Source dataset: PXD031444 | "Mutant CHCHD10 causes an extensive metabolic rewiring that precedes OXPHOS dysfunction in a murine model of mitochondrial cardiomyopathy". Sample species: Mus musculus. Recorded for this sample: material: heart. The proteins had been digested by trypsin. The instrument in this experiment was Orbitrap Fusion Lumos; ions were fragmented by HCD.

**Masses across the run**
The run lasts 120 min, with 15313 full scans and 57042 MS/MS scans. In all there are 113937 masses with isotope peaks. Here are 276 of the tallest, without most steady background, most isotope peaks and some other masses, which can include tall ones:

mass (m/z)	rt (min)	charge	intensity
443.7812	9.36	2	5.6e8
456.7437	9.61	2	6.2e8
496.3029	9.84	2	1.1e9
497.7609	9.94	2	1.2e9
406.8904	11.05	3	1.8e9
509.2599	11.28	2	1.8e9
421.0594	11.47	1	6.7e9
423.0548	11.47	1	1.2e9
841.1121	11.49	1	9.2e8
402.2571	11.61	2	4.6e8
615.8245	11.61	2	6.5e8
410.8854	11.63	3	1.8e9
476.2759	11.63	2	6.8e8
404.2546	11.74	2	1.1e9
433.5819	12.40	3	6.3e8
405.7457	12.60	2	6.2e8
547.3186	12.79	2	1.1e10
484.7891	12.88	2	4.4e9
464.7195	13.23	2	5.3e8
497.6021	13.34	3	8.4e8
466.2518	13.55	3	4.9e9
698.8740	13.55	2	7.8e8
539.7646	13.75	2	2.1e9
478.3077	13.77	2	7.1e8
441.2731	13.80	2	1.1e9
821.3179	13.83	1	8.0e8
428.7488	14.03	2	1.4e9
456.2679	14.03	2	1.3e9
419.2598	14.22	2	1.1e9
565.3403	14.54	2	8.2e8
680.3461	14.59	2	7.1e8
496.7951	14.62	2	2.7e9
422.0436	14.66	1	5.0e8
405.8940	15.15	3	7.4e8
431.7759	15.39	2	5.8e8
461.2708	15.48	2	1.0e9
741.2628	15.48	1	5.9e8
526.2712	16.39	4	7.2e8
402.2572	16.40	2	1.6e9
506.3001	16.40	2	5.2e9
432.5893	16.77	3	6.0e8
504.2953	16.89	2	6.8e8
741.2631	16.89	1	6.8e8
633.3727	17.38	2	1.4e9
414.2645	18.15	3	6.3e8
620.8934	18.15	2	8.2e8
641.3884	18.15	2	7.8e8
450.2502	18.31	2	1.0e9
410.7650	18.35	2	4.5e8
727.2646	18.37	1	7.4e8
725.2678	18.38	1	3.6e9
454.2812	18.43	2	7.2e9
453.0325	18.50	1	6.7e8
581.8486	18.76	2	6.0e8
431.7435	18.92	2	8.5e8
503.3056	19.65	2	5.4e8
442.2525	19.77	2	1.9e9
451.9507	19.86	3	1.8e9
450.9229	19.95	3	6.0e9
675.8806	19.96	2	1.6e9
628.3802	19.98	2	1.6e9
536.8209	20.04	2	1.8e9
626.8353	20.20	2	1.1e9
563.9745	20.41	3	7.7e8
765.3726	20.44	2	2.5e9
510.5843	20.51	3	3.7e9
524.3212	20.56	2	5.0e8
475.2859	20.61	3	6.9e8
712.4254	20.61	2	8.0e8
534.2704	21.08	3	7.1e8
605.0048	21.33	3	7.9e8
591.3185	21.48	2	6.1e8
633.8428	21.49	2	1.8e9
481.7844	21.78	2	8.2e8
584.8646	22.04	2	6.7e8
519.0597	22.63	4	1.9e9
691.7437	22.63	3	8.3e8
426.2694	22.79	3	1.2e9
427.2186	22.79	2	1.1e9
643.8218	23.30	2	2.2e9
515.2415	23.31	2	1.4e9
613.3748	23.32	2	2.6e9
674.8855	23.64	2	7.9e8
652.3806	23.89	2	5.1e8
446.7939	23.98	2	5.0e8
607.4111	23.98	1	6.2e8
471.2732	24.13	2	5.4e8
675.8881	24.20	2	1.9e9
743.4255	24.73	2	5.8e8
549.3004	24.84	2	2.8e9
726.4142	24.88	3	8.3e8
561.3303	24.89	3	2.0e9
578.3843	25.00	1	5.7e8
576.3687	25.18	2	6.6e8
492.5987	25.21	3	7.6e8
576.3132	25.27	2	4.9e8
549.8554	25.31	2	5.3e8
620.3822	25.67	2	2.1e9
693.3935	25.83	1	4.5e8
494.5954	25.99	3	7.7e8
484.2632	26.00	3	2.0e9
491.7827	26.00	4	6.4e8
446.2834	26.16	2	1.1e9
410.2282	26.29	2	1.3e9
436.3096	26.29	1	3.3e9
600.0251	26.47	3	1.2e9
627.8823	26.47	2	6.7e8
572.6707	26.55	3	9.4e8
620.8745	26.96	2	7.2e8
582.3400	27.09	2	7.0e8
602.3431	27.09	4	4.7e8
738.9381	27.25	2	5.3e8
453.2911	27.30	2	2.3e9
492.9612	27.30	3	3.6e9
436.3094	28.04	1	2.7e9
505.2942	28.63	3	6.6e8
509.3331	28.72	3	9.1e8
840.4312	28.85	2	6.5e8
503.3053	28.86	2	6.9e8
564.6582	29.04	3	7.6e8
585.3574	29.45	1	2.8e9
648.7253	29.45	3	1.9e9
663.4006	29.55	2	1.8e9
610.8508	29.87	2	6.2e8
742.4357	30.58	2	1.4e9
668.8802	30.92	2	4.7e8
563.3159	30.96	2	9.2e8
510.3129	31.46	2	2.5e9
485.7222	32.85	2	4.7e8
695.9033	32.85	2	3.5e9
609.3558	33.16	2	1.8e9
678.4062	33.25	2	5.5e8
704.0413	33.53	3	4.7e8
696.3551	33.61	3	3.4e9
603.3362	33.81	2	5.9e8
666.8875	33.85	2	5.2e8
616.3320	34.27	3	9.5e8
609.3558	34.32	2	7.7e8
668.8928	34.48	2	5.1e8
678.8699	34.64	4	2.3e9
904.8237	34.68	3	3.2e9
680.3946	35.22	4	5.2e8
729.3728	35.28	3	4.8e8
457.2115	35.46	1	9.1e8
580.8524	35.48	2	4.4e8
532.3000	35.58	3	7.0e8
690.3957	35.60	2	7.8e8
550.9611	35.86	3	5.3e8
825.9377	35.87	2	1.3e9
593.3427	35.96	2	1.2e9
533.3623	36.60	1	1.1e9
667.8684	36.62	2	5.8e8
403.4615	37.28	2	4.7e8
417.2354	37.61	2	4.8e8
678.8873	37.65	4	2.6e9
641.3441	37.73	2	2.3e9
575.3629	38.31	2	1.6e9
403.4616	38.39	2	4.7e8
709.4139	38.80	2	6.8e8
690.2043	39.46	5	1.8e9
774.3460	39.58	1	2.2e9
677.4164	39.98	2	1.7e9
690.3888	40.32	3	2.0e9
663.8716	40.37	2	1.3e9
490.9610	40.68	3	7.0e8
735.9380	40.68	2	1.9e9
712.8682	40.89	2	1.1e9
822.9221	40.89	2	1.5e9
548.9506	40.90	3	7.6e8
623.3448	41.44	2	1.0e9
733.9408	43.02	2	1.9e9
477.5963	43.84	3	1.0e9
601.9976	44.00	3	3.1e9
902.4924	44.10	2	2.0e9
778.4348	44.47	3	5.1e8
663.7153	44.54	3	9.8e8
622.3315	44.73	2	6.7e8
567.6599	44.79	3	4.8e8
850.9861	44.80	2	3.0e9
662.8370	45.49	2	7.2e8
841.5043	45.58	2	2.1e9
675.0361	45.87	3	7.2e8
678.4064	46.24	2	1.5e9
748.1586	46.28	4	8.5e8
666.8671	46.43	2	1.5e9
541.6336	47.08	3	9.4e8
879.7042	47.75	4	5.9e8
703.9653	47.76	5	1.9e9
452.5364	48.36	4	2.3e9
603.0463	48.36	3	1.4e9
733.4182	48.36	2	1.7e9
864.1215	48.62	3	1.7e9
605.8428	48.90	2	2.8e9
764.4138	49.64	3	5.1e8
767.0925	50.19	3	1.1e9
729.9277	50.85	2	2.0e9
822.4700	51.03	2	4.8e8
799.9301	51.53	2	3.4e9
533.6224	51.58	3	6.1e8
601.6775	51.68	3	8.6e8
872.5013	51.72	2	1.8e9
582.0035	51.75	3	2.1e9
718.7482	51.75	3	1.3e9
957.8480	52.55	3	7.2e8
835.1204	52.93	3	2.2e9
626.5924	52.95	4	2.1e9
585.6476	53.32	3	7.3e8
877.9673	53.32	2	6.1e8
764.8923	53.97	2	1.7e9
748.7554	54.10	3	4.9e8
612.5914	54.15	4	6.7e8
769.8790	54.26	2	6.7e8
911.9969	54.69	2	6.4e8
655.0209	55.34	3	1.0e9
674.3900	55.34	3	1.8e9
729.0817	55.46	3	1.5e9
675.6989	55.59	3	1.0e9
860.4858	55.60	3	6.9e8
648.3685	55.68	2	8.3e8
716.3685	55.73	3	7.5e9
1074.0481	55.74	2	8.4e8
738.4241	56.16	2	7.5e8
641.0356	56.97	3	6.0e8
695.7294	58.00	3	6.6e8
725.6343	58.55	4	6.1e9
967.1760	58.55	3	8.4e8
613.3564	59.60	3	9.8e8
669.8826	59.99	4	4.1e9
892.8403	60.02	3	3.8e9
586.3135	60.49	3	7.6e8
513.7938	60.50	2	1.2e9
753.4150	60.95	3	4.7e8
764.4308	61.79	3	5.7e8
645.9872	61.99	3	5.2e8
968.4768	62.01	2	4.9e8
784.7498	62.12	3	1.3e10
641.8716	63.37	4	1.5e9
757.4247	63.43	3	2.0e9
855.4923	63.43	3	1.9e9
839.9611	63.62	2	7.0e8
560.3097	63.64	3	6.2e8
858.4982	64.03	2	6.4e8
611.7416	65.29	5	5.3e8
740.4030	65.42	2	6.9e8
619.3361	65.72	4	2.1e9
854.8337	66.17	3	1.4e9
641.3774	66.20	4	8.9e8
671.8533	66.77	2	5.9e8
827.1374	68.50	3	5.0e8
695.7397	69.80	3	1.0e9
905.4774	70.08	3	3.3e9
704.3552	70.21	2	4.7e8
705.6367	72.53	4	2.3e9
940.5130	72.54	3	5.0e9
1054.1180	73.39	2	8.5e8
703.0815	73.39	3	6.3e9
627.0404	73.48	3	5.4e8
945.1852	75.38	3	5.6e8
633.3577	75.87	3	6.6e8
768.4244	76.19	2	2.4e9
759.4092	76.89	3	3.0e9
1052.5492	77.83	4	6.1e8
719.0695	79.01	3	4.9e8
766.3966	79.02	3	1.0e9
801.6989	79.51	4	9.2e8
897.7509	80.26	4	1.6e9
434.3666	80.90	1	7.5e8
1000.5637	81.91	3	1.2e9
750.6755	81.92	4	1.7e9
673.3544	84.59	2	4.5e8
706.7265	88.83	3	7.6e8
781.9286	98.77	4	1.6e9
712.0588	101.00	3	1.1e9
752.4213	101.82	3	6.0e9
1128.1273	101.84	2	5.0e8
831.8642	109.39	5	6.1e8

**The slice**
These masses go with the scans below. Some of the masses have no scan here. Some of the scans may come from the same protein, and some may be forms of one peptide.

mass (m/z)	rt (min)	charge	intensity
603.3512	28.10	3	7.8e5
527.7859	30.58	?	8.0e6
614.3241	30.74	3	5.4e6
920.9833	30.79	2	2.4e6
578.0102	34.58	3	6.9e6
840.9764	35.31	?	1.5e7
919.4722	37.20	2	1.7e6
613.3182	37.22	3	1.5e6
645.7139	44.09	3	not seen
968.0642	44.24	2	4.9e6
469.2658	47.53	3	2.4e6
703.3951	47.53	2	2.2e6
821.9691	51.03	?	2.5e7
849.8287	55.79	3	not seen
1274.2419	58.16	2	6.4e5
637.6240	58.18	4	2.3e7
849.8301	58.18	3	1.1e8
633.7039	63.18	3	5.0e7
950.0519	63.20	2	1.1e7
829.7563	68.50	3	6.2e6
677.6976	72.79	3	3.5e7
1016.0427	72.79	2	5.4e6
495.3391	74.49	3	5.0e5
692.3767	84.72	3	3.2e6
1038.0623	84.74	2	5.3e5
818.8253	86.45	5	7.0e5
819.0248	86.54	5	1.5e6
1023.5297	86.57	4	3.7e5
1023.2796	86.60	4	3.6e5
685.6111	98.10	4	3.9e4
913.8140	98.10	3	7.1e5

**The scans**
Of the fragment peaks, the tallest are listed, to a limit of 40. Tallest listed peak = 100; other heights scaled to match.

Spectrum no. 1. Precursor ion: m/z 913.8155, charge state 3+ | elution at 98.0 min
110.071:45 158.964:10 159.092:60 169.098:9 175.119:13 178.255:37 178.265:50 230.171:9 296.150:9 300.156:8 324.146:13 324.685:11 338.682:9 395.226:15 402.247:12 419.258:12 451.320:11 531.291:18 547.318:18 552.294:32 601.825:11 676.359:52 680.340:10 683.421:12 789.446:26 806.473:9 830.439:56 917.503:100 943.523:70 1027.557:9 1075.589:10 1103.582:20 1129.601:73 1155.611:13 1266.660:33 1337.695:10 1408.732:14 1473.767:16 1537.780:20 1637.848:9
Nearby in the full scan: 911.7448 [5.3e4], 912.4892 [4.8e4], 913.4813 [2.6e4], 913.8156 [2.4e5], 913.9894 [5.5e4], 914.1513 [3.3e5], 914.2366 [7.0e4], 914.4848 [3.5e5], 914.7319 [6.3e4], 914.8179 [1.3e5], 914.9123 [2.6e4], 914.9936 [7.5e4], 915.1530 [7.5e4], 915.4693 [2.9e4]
Sequences that fit:
#1 [+304.2071]-NQELQWVEAAHWIGLEENLR	0.99
Protein: Band 3 anion transport protein (Slc4a1, P04919)
Assigned peaks: 110.071 [imm(H)]; 159.092 [imm(W)]; 175.119 [y1+]; 296.150 [internal-HW-CO]; 300.156 [internal-VEA]; 324.146 [internal-HW]; 402.247 [y3+]; 419.258 [b1+]; 531.291 [y4+]; 547.318 [b2+]; 676.359 [b3+]; 789.446 [b4+]; 830.439 [y7+]; 917.503 [b5+]; 943.523 [y8+]; 1075.589 [a6+]; 1103.582 [b6+]; 1129.601 [y9+]; 1266.660 [y10+]; 1337.695 [y11+]; 1408.732 [y12+]; 1473.767 [b10+]; 1537.780 [y13+]

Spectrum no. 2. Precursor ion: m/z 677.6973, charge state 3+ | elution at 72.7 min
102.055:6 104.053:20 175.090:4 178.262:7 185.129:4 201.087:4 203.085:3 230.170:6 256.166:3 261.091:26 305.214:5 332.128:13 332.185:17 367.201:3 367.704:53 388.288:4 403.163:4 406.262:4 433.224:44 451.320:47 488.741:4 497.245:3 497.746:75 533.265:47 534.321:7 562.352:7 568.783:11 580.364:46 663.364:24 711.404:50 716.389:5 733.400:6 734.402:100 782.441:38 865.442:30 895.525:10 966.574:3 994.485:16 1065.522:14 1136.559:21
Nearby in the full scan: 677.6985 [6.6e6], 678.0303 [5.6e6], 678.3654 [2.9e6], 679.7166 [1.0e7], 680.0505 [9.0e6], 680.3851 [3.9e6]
Sequences that fit:
#1 [+304.2071]-TQEAMEAALAMEK[+304.2071]	0.99
Protein: Ferritin light chain 1 (Ftl1, P29391)
Assigned peaks: 102.055 [imm(E)]; 104.053 [imm(M)]; 175.090 [internal-AM-CO]; 185.129 [internal-AL]; 201.087 [internal-EA]; 203.085 [internal-AM]; 256.166 [internal-AAL]; 261.091 [internal-ME]; 305.214 [intact tag]; 332.128 [internal-EAM]; 403.163 [internal-AMEA]; 406.262 [b1+]; 451.320 [y1+]; 534.321 [b2+]; 562.352 [y2-H2O+]; 580.364 [y2+]; 663.364 [b3+]; 711.404 [y3+]; 716.389 [b4-H2O+]; 734.402 [b4+]; 782.441 [y4+]; 865.442 [b5+]; 895.525 [y5+]; 994.485 [b6+]; 1065.522 [b7+]; 1136.559 [b8+]

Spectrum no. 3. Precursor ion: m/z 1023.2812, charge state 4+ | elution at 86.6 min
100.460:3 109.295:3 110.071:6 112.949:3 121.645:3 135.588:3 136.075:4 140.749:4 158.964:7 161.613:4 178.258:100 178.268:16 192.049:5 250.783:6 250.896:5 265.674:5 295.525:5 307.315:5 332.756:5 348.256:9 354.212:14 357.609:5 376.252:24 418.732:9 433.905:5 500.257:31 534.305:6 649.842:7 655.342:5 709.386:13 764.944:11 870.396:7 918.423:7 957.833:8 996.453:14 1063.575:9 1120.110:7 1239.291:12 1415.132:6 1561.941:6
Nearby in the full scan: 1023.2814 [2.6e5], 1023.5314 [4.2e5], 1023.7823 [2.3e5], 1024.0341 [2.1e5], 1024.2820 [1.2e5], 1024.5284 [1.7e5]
Sequences that fit:
#1 [+304.2071]-APPHELTEEEK[+304.2071]QQILHSEEFLSFFDHSTR	0.90
Protein: Cytoplasmic dynein 1 intermediate chain 2 (Dync1i2, O88487)
Assigned peaks: 110.071 [imm(H)]; 348.256 [a1+]; 354.212 [b4++]; 376.252 [b1+]; 418.732 [b5++]; 500.257 [y4+]; 709.386 [b13+++]; 996.453 [y8+]; 1063.575 [b13++]; 1120.110 [b14++]

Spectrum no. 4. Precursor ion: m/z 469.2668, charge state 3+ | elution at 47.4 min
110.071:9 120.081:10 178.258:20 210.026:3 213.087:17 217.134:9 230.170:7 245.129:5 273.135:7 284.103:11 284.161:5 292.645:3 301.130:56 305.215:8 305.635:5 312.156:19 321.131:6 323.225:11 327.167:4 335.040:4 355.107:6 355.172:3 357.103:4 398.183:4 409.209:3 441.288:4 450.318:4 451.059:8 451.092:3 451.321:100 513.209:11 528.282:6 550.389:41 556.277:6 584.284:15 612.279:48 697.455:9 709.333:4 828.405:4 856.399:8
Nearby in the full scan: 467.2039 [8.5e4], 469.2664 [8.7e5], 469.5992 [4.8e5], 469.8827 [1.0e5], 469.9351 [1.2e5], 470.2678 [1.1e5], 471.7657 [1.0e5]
Sequences that fit:
#1 YHPDVPFVK[+304.2071]	0.99
Protein: Band 3 anion transport protein (Slc4a1, P04919)
Assigned peaks: 110.071 [imm(H)]; 120.081 [imm(F)]; 213.087 [internal-PD]; 217.134 [internal-PF-CO]; 245.129 [internal-PF]; 273.135 [a2+]; 301.130 [b2+]; 305.215 [intact tag]; 312.156 [internal-PDV]; 355.172 [b6++]; 398.183 [b3+]; 409.209 [internal-PDVP]; 451.321 [y1+]; 513.209 [b4+]; 550.389 [y2+]; 556.277 [internal-PDVPF]; 584.284 [a5+]; 612.279 [b5+]; 697.455 [y3+]; 709.333 [b6+]; 828.405 [a7+]; 856.399 [b7+]

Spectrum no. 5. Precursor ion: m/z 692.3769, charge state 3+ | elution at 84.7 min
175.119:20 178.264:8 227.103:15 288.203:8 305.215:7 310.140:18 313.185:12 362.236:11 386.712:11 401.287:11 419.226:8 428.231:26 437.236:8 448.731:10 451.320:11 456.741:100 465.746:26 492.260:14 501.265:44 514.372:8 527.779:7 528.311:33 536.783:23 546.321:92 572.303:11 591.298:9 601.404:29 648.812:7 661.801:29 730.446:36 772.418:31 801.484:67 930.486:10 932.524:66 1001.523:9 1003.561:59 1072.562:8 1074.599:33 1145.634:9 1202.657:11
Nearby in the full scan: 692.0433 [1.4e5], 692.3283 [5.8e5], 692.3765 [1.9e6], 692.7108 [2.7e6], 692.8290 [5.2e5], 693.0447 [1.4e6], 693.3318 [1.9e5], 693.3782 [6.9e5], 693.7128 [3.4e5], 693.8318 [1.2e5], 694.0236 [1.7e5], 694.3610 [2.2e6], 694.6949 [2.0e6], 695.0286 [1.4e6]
Sequences that fit:
#1 [+304.2071]-GPSPETGAAAMAESIIIR	0.99
Protein: Nuclear protein localization protein 4 homolog (Nploc4, A0A991EQV5)
Assigned peaks: 175.119 [y1+]; 227.103 [internal-PE]; 288.203 [y2+]; 305.215 [intact tag]; 362.236 [b1+]; 401.287 [y3+]; 514.372 [y4+]; 528.311 [b3-H2O+]; 546.321 [b3+]; 601.404 [y5+]; 730.446 [y6+]; 772.418 [b5+]; 801.484 [y7+]; 930.486 [b7+]; 932.524 [y8+]; 1001.523 [b8+]; 1003.561 [y9+]; 1072.562 [b9+]; 1074.599 [y10+]; 1145.634 [y11+]; 1202.657 [y12+]

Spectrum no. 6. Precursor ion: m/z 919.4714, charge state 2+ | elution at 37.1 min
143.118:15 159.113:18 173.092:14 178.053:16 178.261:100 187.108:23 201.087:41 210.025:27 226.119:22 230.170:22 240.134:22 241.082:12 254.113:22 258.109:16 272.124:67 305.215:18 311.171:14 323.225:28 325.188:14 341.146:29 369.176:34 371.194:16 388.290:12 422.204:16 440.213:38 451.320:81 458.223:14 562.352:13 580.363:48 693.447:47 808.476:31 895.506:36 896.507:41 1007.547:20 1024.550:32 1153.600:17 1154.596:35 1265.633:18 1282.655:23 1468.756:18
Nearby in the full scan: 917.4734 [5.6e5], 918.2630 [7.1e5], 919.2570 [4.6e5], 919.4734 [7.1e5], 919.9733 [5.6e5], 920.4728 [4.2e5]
Sequences that fit:
#1 EAAVSVQEESDLEK[+304.2071]	0.99
Protein: Cytoplasmic dynein 1 intermediate chain 2 (Dync1i2, O88487)
Assigned peaks: 159.113 [internal-VS-CO]; 173.092 [a2+]; 187.108 [internal-VS]; 201.087 [b2+]; 254.113 [b3-H2O+]; 258.109 [internal-QE]; 272.124 [b3+]; 305.215 [intact tag]; 371.194 [b4+]; 440.213 [b5-H2O+]; 451.320 [y1+]; 458.223 [b5+]; 562.352 [y2-H2O+]; 580.363 [y2+]; 693.447 [y3+]; 808.476 [y4+]; 895.506 [y5+]; 896.507 [y5+ iso1]; 1024.550 [y6+]; 1153.600 [y7+]

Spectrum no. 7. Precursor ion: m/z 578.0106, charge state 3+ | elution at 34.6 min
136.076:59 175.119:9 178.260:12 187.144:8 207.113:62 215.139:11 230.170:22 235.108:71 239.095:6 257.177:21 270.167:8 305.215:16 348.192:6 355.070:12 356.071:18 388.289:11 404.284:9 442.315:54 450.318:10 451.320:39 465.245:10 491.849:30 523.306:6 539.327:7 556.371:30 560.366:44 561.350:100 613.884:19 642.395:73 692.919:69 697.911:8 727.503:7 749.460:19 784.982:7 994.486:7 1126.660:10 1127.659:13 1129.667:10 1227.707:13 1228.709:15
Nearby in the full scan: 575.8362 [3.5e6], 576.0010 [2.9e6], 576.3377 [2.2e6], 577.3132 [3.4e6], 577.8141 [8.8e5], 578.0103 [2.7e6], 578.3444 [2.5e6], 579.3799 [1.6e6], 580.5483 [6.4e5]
Sequences that fit:
#1 YALTGDEVK[+304.2071]K[+304.2071]	0.99
Protein: Small ribosomal subunit protein eS4 (Rps4x, P62702)
Assigned peaks: 136.076 [imm(Y)]; 187.144 [internal-LT-CO]; 207.113 [a2+]; 215.139 [internal-LT]; 235.108 [b2+]; 305.215 [intact tag]; 348.192 [b3+]; 442.315 [y2++]; 451.320 [y1+]; 491.849 [y3++]; 556.371 [y4++]; 613.884 [y5++]; 642.395 [y6++]; 692.919 [y7++]; 749.460 [y8++]; 784.982 [y9++]

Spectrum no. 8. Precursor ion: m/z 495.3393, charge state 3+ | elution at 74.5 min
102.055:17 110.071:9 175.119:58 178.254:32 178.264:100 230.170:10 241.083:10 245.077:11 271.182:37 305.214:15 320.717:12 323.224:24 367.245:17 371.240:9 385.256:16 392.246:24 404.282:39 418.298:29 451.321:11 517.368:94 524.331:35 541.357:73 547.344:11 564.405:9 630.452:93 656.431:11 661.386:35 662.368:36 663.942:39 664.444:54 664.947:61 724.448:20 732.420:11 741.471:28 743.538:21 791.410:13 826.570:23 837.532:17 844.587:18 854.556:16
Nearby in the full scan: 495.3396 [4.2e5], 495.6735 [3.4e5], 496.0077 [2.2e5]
Sequences that fit:
#1 [+304.2071]-VLILTVPLRR	0.99
Protein: Band 3 anion transport protein (Slc4a1, P04919)
Assigned peaks: 175.119 [y1+]; 271.182 [y4++]; 305.214 [intact tag]; 320.717 [y5++]; 367.245 [internal-PLR]; 371.240 [y6++]; 404.282 [b1+]; 517.368 [b2+]; 524.331 [y4-NH3+]; 541.357 [y4+]; 630.452 [b3+]; 724.448 [y6-NH3+]; 741.471 [y6+]; 743.538 [b4+]; 826.570 [b5-H2O+]; 837.532 [y7-NH3+]; 844.587 [b5+]; 854.556 [y7+]

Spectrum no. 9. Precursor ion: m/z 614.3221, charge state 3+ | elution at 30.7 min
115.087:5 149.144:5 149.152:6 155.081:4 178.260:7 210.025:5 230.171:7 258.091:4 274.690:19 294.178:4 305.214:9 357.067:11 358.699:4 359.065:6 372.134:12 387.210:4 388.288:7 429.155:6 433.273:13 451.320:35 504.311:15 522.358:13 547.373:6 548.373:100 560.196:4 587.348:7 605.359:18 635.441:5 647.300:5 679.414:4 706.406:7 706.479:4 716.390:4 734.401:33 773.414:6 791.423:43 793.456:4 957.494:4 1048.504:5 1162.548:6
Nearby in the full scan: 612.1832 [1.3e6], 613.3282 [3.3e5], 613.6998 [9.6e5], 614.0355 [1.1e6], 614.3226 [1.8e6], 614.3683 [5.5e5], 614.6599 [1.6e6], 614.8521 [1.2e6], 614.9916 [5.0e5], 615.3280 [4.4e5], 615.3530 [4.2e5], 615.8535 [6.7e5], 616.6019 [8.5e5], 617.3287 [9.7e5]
Sequences that fit:
#1 [+304.2071]-QATEGPC[+57.0215]NMPK[+304.2071]	0.99
Protein: Enoyl-CoA delta isomerase 2 (Eci2, Q9WUR2)
Assigned peaks: 155.081 [internal-GP]; 258.091 [internal-PC[+57.0215]]; 274.690 [y2++]; 305.214 [intact tag]; 372.134 [internal-PC[+57.0215]N]; 429.155 [internal-GPC[+57.0215]N]; 433.273 [b1+]; 451.320 [y1+]; 504.311 [b2+]; 548.373 [y2+]; 587.348 [b3-H2O+]; 605.359 [b3+]; 679.414 [y3+]; 706.406 [a4+]; 716.390 [b4-H2O+]; 734.401 [b4+]; 773.414 [b5-H2O+]; 791.423 [b5+]; 793.456 [y4+]; 1048.504 [b7+]; 1162.548 [b8+]

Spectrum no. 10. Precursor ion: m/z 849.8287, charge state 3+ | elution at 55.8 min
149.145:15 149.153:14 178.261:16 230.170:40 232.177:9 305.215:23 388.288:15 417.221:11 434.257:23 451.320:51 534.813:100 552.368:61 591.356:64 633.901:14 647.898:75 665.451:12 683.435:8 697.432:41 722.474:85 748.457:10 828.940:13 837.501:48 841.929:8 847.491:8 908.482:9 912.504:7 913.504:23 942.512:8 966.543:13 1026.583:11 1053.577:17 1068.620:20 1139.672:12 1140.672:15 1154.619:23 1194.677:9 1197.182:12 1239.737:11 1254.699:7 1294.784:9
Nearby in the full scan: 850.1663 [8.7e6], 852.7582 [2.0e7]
Sequences that fit:
#1 [+304.2071]-ESK[+304.2071]DILVTSEDGITK[+304.2071]	0.99
Protein: Enoyl-CoA delta isomerase 2 (Eci2, Q9WUR2) (or a close relative)
Assigned peaks: 305.215 [intact tag]; 434.257 [b1+]; 451.320 [y1+]; 534.813 [b4++]; 552.368 [y2+]; 591.356 [b5++]; 647.898 [b6++]; 665.451 [y3+]; 697.432 [b7++]; 722.474 [y4+]; 748.457 [internal-SK[+304.2071]DI]; 837.501 [y5+]; 913.504 [b11++]; 966.543 [y6+]; 1053.577 [y7+]; 1068.620 [b4+]; 1154.619 [y8+]; 1294.784 [b6+]

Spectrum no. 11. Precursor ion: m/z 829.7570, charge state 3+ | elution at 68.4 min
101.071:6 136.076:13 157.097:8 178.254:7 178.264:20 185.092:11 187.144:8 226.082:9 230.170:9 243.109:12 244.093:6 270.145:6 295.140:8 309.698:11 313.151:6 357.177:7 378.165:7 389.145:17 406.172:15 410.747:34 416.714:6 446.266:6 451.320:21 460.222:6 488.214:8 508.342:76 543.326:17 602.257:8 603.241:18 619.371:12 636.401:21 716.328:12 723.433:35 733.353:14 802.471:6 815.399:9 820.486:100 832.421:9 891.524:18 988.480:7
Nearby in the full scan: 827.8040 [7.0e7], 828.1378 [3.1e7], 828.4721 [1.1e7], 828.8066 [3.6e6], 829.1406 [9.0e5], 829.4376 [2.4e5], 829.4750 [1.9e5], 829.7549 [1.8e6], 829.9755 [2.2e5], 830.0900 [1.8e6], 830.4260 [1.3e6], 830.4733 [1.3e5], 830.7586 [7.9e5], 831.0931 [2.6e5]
Sequences that fit:
#1 QNYVDLVSSLSSSSEAPSQGK[+304.2071]	0.99
Protein: Enoyl-CoA delta isomerase 2 (Eci2, Q9WUR2)
Assigned peaks: 101.071 [a1+]; 136.076 [imm(Y)]; 157.097 [internal-PS-CO]; 185.092 [internal-PS]; 226.082 [b2-NH3+]; 243.109 [b2+]; 295.140 [internal-PSQ-H2O]; 313.151 [internal-PSQ]; 378.165 [internal-YVD]; 389.145 [b3-NH3+]; 406.172 [b3+]; 410.747 [y5++]; 446.266 [y6++]; 451.320 [y1+]; 488.214 [b4-NH3+]; 508.342 [y2+]; 602.257 [b5-H2O+]; 603.241 [b5-NH3+]; 619.371 [y3-NH3+]; 636.401 [y3+]; 716.328 [b6-NH3+]; 723.433 [y4+]; 733.353 [b6+]; 802.471 [y5-H2O+]; 815.399 [b7-NH3+]; 820.486 [y5+]; 832.421 [b7+]; 891.524 [y6+]; 988.480 [b9-H2O+]

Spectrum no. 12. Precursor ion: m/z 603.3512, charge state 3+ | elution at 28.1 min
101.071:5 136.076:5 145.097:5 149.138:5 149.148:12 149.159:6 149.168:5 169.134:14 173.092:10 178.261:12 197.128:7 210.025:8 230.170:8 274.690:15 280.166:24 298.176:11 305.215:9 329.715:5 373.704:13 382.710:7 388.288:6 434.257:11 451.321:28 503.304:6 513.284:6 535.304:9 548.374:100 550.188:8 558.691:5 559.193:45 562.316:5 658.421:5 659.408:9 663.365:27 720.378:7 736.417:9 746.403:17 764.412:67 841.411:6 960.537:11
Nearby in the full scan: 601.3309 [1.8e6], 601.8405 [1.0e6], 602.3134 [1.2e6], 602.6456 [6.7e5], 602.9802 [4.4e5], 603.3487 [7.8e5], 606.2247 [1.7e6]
Sequences that fit:
#1 [+304.2071]-ETQTPVTAQPK[+304.2071]	0.99
Protein: Cytoplasmic dynein 1 intermediate chain 2 (Dync1i2, O88487)
Assigned peaks: 101.071 [imm(Q)]; 145.097 [internal-TA-CO]; 169.134 [internal-PV-CO]; 173.092 [internal-TA]; 197.128 [internal-PV]; 274.690 [y2++]; 280.166 [internal-TPV-H2O]; 298.176 [internal-TPV]; 305.215 [intact tag]; 434.257 [b1+]; 451.321 [y1+]; 535.304 [b2+]; 548.374 [y2+]; 658.421 [y3-H2O+]; 659.408 [y3-NH3+]; 663.365 [b3+]; 736.417 [a4+]; 746.403 [b4-H2O+]; 764.412 [b4+]; 960.537 [b6+]

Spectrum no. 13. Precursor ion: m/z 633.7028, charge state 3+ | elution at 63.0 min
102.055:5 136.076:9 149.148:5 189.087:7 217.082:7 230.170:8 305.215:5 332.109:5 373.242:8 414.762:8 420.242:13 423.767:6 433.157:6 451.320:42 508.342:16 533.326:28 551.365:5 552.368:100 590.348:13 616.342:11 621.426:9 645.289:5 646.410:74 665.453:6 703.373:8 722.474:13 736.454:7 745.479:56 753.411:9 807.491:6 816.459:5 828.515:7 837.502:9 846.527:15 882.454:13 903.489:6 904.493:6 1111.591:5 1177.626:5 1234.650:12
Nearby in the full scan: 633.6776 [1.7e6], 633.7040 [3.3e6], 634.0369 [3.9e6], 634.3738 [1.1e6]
Relative to scan 10, the neutral mass is about 648.38 Da lighter. The peaks in common include scan 10's y1+, y2+, y3+, y4+ and y5+. Moved by the same mass: that scan's b4+ to 420.242 (b1+ here), b6+ to 646.410 (b3+ here).
Sequences that fit:
#1 [+304.2071]-DILVTSEDGITK[+304.2071]	0.99
Protein: Enoyl-CoA delta isomerase 2 (Eci2, Q9WUR2) (or a close relative)
Assigned peaks: 102.055 [imm(E)]; 189.087 [internal-TS]; 217.082 [internal-SE]; 305.215 [intact tag]; 332.109 [internal-SED]; 420.242 [b1+]; 433.157 [internal-TSED]; 451.320 [y1+]; 533.326 [b2+]; 552.368 [y2+]; 646.410 [b3+]; 665.453 [y3+]; 722.474 [y4+]; 745.479 [b4+]; 828.515 [b5-H2O+]; 837.502 [y5+]; 846.527 [b5+]; 1177.626 [b8+]; 1234.650 [b9+]

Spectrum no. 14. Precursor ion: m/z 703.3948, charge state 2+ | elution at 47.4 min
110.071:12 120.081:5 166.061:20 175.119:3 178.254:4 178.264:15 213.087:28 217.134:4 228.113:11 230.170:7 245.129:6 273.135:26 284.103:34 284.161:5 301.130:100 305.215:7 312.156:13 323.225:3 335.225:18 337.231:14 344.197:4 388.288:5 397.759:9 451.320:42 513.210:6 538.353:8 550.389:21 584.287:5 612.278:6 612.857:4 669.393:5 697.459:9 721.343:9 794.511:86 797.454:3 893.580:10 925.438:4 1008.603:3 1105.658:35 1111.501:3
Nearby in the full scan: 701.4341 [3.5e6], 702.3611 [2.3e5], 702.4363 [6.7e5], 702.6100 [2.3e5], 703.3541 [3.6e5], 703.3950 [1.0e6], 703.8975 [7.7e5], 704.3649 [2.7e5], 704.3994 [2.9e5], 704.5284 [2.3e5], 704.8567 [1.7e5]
Same neutral mass as scan 4, in a different charge state and at about the same time. The peaks in common include scan 4's b2+, b4+, b5+, y1+, y2+ and y3+.
Sequences that fit:
#1 YHPDVPFVK[+304.2071]	0.99
Protein: Band 3 anion transport protein (Slc4a1, P04919)
Assigned peaks: 110.071 [imm(H)]; 120.081 [imm(F)]; 213.087 [internal-PD]; 217.134 [internal-PF-CO]; 245.129 [internal-PF]; 273.135 [a2+]; 301.130 [b2+]; 305.215 [intact tag]; 312.156 [internal-PDV]; 344.197 [internal-VPF]; 397.759 [y4++]; 451.320 [y1+]; 513.210 [b4+]; 550.389 [y2+]; 584.287 [a5+]; 612.278 [b5+]; 612.857 [y8-H2O++]; 697.459 [y3+]; 794.511 [y4+]; 893.580 [y5+]; 1008.603 [y6+]; 1105.658 [y7+]

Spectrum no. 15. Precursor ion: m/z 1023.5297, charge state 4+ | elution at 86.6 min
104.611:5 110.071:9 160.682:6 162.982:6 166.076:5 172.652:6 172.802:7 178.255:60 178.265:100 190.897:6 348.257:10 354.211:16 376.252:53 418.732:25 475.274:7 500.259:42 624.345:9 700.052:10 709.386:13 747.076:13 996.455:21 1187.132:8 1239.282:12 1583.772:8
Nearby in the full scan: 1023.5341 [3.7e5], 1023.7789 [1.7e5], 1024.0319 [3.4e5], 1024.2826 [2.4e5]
Sequences that fit:
#1 [+304.2071]-APPHELTEEEK[+304.2071]QQILHSEEFLSFFDHSTR via the M+1 peak	0.90
Protein: Cytoplasmic dynein 1 intermediate chain 2 (Dync1i2, O88487)
Assigned peaks: 110.071 [imm(H)]; 348.257 [a1+]; 354.211 [b4++]; 376.252 [b1+]; 418.732 [b5++]; 475.274 [b6++]; 500.259 [y4+]; 709.386 [b13+++]; 747.076 [b14+++]; 996.455 [y8+]

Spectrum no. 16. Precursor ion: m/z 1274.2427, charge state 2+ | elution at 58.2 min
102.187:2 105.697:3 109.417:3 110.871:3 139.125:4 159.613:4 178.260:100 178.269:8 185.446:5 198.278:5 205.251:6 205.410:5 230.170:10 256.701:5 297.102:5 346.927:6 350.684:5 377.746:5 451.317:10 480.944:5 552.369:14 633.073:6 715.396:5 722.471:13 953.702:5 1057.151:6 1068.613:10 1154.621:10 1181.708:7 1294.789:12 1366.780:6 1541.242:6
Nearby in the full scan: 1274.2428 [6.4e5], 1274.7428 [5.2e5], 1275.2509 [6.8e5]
Same neutral mass as scan 10, in a different charge state, but 2 min later. Shared peaks include scan 10's b4+, b6+, y1+, y2+, y4+ and y8+.
Sequences that fit:
#1 [+304.2071]-ESK[+304.2071]DILVTSEDGITK[+304.2071]	0.99
Protein: Enoyl-CoA delta isomerase 2 (Eci2, Q9WUR2) (or a close relative)
Assigned peaks: 451.317 [y1+]; 552.369 [y2+]; 722.471 [y4+]; 1068.613 [b4+]; 1154.621 [y8+]; 1181.708 [b5+]; 1294.789 [b6+]; 1366.780 [y10+]

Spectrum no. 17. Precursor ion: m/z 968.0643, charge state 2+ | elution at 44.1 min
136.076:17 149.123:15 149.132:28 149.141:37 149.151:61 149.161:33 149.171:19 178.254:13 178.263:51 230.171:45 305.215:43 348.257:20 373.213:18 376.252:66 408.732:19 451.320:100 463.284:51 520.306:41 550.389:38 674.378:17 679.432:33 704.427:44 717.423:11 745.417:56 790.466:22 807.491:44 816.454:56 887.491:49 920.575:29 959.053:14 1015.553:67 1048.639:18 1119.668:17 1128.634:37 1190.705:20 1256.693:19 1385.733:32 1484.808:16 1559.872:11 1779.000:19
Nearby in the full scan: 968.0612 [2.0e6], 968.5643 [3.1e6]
Sequences that fit:
#1 [+304.2071]-ASGPGAAAQIQEVK[+304.2071]	0.99
Protein: Band 3 anion transport protein (Slc4a1, P04919)
Assigned peaks: 305.215 [intact tag]; 348.257 [a1+]; 376.252 [b1+]; 451.320 [y1+]; 463.284 [b2+]; 520.306 [b3+]; 550.389 [y2+]; 674.378 [b5+]; 679.432 [y3+]; 717.423 [a6+]; 745.417 [b6+]; 790.466 [y4-NH3+]; 807.491 [y4+]; 816.454 [b7+]; 887.491 [b8+]; 920.575 [y5+]; 959.053 [p-H2O++]; 1015.553 [b9+]; 1048.639 [y6+]; 1119.668 [y7+]; 1128.634 [b10+]; 1190.705 [y8+]; 1256.693 [b11+]; 1385.733 [b12+]; 1484.808 [b13+]; 1559.872 [y13+]

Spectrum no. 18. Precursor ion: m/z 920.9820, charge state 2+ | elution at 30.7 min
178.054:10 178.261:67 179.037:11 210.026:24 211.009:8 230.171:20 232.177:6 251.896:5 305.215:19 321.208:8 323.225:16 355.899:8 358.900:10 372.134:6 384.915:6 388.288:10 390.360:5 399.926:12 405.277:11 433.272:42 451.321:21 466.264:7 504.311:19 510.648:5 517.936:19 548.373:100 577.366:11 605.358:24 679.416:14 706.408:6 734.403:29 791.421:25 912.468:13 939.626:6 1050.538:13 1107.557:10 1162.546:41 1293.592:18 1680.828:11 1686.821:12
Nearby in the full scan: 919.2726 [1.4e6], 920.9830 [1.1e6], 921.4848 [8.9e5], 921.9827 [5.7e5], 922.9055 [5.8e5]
The same neutral mass as scan 9, in a different charge state and at about the same time. The peaks in common include scan 9's b2+, b3+, b4+, b5+, b8+, y1+, y2+ and y3+.
Sequences that fit:
#1 [+304.2071]-QATEGPC[+57.0215]NMPK[+304.2071]	0.99
Protein: Enoyl-CoA delta isomerase 2 (Eci2, Q9WUR2)
Assigned peaks: 305.215 [intact tag]; 372.134 [internal-PC[+57.0215]N]; 405.277 [a1+]; 433.272 [b1+]; 451.321 [y1+]; 504.311 [b2+]; 548.373 [y2+]; 577.366 [a3+]; 605.358 [b3+]; 679.416 [y3+]; 706.408 [a4+]; 734.403 [b4+]; 791.421 [b5+]; 912.468 [p-NH3++]; 1050.538 [y6+]; 1107.557 [y7+]; 1162.546 [b8+]; 1293.592 [b9+]

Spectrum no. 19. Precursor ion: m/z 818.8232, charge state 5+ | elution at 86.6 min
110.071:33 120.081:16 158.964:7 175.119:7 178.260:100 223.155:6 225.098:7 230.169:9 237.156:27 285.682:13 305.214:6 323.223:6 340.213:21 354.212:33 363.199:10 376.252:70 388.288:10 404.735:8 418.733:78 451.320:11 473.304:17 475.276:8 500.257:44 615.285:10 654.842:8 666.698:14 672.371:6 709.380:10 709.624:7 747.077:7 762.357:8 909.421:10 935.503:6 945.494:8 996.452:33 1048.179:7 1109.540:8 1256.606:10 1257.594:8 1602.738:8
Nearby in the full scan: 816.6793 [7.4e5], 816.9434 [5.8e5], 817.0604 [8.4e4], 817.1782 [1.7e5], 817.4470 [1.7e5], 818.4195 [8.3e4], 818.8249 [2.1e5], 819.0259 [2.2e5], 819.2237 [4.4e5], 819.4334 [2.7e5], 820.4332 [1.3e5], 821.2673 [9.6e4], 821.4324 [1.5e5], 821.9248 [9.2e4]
The same neutral mass as scan 3, at another charge and at about the same time. Recurring here: scan 3's b1+, b4++, b5++, b13+++, y4+ and y8+.
Sequences that fit:
#1 [+304.2071]-APPHELTEEEK[+304.2071]QQILHSEEFLSFFDHSTR	0.99
Protein: Cytoplasmic dynein 1 intermediate chain 2 (Dync1i2, O88487)
Assigned peaks: 110.071 [imm(H)]; 120.081 [imm(F)]; 175.119 [y1+]; 225.098 [internal-HS]; 305.214 [intact tag]; 354.212 [b4++]; 363.199 [y3+]; 376.252 [b1+]; 418.733 [b5++]; 473.304 [b2+]; 475.276 [b6++]; 500.257 [y4+]; 615.285 [y5+]; 654.842 [b9++]; 666.698 [b12+++]; 709.380 [b13+++]; 747.077 [b14+++]; 762.357 [y6+]; 909.421 [y7+]; 945.494 [b19+++]; 996.452 [y8+]; 1109.540 [y9+]; 1256.606 [y10+]

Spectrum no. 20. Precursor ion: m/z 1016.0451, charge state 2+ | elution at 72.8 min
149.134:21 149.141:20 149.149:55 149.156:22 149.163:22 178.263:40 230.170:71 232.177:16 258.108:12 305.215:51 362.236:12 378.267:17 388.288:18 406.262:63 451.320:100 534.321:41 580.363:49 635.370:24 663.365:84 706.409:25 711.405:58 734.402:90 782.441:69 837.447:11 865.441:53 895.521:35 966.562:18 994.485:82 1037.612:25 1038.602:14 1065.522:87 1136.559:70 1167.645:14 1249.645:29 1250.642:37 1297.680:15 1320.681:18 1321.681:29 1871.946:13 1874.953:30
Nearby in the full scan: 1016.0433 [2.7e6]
Same neutral mass as scan 2, in a different charge state and at about the same time. Shared peaks include that scan's b6+, b7+, b8+, y1+, y2+, y3+, y4+ and y5+.
Sequences that fit:
#1 [+304.2071]-TQEAMEAALAMEK[+304.2071]	0.99
Protein: Ferritin light chain 1 (Ftl1, P29391)
Assigned peaks: 258.108 [internal-QE]; 305.215 [intact tag]; 378.267 [a1+]; 406.262 [b1+]; 451.320 [y1+]; 534.321 [b2+]; 580.363 [y2+]; 635.370 [a3+]; 663.365 [b3+]; 706.409 [a4+]; 711.405 [y3+]; 734.402 [b4+]; 782.441 [y4+]; 837.447 [a5+]; 865.441 [b5+]; 895.521 [y5+]; 966.562 [y6+]; 994.485 [b6+]; 1065.522 [b7+]; 1136.559 [b8+]; 1249.645 [b9+]; 1250.642 [b9+ iso1]; 1297.680 [y9+]; 1320.681 [b10+]

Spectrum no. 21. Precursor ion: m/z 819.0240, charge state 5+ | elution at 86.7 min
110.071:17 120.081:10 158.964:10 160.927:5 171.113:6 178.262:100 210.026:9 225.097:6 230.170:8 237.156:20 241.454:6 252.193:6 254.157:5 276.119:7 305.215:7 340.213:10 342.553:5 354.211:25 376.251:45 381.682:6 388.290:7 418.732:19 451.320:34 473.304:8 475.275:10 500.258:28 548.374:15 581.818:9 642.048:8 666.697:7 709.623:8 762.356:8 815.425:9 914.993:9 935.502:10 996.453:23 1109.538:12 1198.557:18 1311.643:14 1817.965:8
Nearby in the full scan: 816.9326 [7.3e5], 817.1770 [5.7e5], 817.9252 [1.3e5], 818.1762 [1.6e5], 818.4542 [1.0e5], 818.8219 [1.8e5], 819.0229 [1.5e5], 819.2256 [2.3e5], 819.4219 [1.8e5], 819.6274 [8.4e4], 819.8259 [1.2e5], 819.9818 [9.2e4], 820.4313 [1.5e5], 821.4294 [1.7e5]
Sequences that fit:
#1 [+304.2071]-APPHELTEEEK[+304.2071]QQILHSEEFLSFFDHSTR via the M+1 peak	0.90
Protein: Cytoplasmic dynein 1 intermediate chain 2 (Dync1i2, O88487)
Assigned peaks: 110.071 [imm(H)]; 120.081 [imm(F)]; 225.097 [internal-HS]; 305.215 [intact tag]; 354.211 [b4++]; 376.251 [b1+]; 381.682 [y6++]; 418.732 [b5++]; 473.304 [b2+]; 475.275 [b6++]; 500.258 [y4+]; 666.697 [b12+++]; 762.356 [y6+]; 996.453 [y8+]; 1109.538 [y9+]

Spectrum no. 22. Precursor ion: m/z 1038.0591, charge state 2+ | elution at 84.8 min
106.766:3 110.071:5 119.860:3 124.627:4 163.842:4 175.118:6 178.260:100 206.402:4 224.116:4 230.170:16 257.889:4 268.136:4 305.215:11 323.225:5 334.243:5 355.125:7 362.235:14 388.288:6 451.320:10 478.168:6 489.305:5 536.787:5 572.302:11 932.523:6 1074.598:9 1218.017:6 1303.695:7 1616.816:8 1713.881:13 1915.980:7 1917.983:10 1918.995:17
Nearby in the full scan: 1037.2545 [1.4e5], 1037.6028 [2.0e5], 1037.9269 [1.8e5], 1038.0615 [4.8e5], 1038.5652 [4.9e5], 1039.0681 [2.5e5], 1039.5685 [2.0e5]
Same neutral mass as scan 5, at another charge and at about the same time. The peaks in common include that scan's b1+, y1+, y8+ and y10+.
Sequences that fit:
#1 [+304.2071]-GPSPETGAAAMAESIIIR	0.90
Protein: Nuclear protein localization protein 4 homolog (Nploc4, A0A991EQV5)
Assigned peaks: 175.118 [y1+]; 305.215 [intact tag]; 334.243 [a1+]; 362.235 [b1+]; 932.523 [y8+]; 1074.598 [y10+]; 1303.695 [y13+]; 1616.816 [y16+]; 1713.881 [y17+]

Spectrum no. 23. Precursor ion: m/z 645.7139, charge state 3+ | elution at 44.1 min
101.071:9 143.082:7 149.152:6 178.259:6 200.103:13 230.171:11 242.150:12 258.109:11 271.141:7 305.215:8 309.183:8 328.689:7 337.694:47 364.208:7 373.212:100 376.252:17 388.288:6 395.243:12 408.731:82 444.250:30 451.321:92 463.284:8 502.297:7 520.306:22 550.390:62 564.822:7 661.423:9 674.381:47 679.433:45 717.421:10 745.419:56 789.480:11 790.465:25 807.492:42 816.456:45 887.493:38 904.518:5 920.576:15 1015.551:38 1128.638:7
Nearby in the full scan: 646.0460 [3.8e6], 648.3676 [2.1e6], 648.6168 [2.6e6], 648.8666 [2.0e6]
Same neutral mass as scan 17, at another charge and at about the same time. Shared peaks include that scan's b8+, b9+, b10+, y1+, y2+, y3+, y4+ and y5+.
Sequences that fit:
#1 [+304.2071]-ASGPGAAAQIQEVK[+304.2071]	0.99
Protein: Band 3 anion transport protein (Slc4a1, P04919)
Assigned peaks: 101.071 [imm(Q)]; 143.082 [internal-AA]; 200.103 [internal-AQ]; 242.150 [internal-QI]; 258.109 [internal-QE]; 271.141 [internal-AAQ]; 305.215 [intact tag]; 376.252 [b1+]; 395.243 [y4-H2O++]; 451.321 [y1+]; 463.284 [b2+]; 502.297 [b3-H2O+]; 520.306 [b3+]; 550.390 [y2+]; 661.423 [y3-H2O+]; 674.381 [b5+]; 679.433 [y3+]; 717.421 [a6+]; 745.419 [b6+]; 789.480 [y4-H2O+]; 790.465 [y4-NH3+]; 807.492 [y4+]; 816.456 [b7+]; 887.493 [b8+]; 920.576 [y5+]; 1015.551 [b9+]; 1128.638 [b10+]

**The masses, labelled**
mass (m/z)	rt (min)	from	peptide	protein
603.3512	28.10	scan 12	[+304.2071]-ETQTPVTAQPK[+304.2071]	Dync1i2
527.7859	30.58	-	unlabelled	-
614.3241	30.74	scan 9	[+304.2071]-QATEGPC[+57.0215]NMPK[+304.2071]	Eci2
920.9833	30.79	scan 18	[+304.2071]-QATEGPC[+57.0215]NMPK[+304.2071]	Eci2
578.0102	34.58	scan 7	YALTGDEVK[+304.2071]K[+304.2071]	Rps4x
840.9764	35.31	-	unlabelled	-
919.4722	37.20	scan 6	EAAVSVQEESDLEK[+304.2071]	Dync1i2
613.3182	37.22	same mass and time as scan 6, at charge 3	EAAVSVQEESDLEK[+304.2071]	Dync1i2
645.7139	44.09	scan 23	[+304.2071]-ASGPGAAAQIQEVK[+304.2071]	Slc4a1
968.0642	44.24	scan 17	[+304.2071]-ASGPGAAAQIQEVK[+304.2071]	Slc4a1
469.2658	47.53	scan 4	YHPDVPFVK[+304.2071]	Slc4a1
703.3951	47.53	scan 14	YHPDVPFVK[+304.2071]	Slc4a1
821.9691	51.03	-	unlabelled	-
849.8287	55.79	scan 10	[+304.2071]-ESK[+304.2071]DILVTSEDGITK[+304.2071]	Eci2 (or a close relative)
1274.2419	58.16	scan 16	[+304.2071]-ESK[+304.2071]DILVTSEDGITK[+304.2071]	Eci2 (or a close relative)
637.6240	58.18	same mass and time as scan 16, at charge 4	[+304.2071]-ESK[+304.2071]DILVTSEDGITK[+304.2071]	Eci2 (or a close relative)
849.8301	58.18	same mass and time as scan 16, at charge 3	[+304.2071]-ESK[+304.2071]DILVTSEDGITK[+304.2071]	Eci2 (or a close relative)
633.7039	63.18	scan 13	[+304.2071]-DILVTSEDGITK[+304.2071]	Eci2 (or a close relative)
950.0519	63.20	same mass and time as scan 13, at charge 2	[+304.2071]-DILVTSEDGITK[+304.2071]	Eci2 (or a close relative)
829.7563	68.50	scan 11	QNYVDLVSSLSSSSEAPSQGK[+304.2071]	Eci2
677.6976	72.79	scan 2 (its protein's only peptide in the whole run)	[+304.2071]-TQEAMEAALAMEK[+304.2071]	Ftl1 (rests on one peptide)
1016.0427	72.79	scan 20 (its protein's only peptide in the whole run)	[+304.2071]-TQEAMEAALAMEK[+304.2071]	Ftl1 (rests on one peptide)
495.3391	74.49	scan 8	[+304.2071]-VLILTVPLRR	Slc4a1
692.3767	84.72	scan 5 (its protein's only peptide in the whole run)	[+304.2071]-GPSPETGAAAMAESIIIR	Nploc4 (rests on one peptide)
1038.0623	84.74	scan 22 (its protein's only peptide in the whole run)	[+304.2071]-GPSPETGAAAMAESIIIR	Nploc4 (rests on one peptide)
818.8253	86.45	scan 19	[+304.2071]-APPHELTEEEK[+304.2071]QQILHSEEFLSFFDHSTR	Dync1i2
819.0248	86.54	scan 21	[+304.2071]-APPHELTEEEK[+304.2071]QQILHSEEFLSFFDHSTR via the M+1 peak	Dync1i2
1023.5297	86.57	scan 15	[+304.2071]-APPHELTEEEK[+304.2071]QQILHSEEFLSFFDHSTR via the M+1 peak	Dync1i2
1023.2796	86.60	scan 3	[+304.2071]-APPHELTEEEK[+304.2071]QQILHSEEFLSFFDHSTR	Dync1i2
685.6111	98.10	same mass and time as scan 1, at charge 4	[+304.2071]-NQELQWVEAAHWIGLEENLR	Slc4a1
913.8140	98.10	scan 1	[+304.2071]-NQELQWVEAAHWIGLEENLR	Slc4a1

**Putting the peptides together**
- Scans 1, 4, 8, 14, 17 and 23: 4 peptides of Band 3 anion transport protein (Slc4a1, P04919). These scans cover residues 84-103, 762-775, 836-844 and 880-889 of its 929 residues.
- Scans 3, 6, 12, 15, 19 and 21: 3 peptides of Cytoplasmic dynein 1 intermediate chain 2 (Dync1i2, O88487). These scans cover residues 42-55, 133-143 and 177-205 of its 612 residues.
- Scans 9, 10, 11, 13, 16 and 18: 4 peptides of Enoyl-CoA delta isomerase 2 (Eci2, Q9WUR2). These scans cover residues 69-79, 107-127 and 136-150 of its 391 residues. 2 of the peptides could also come from a close relative.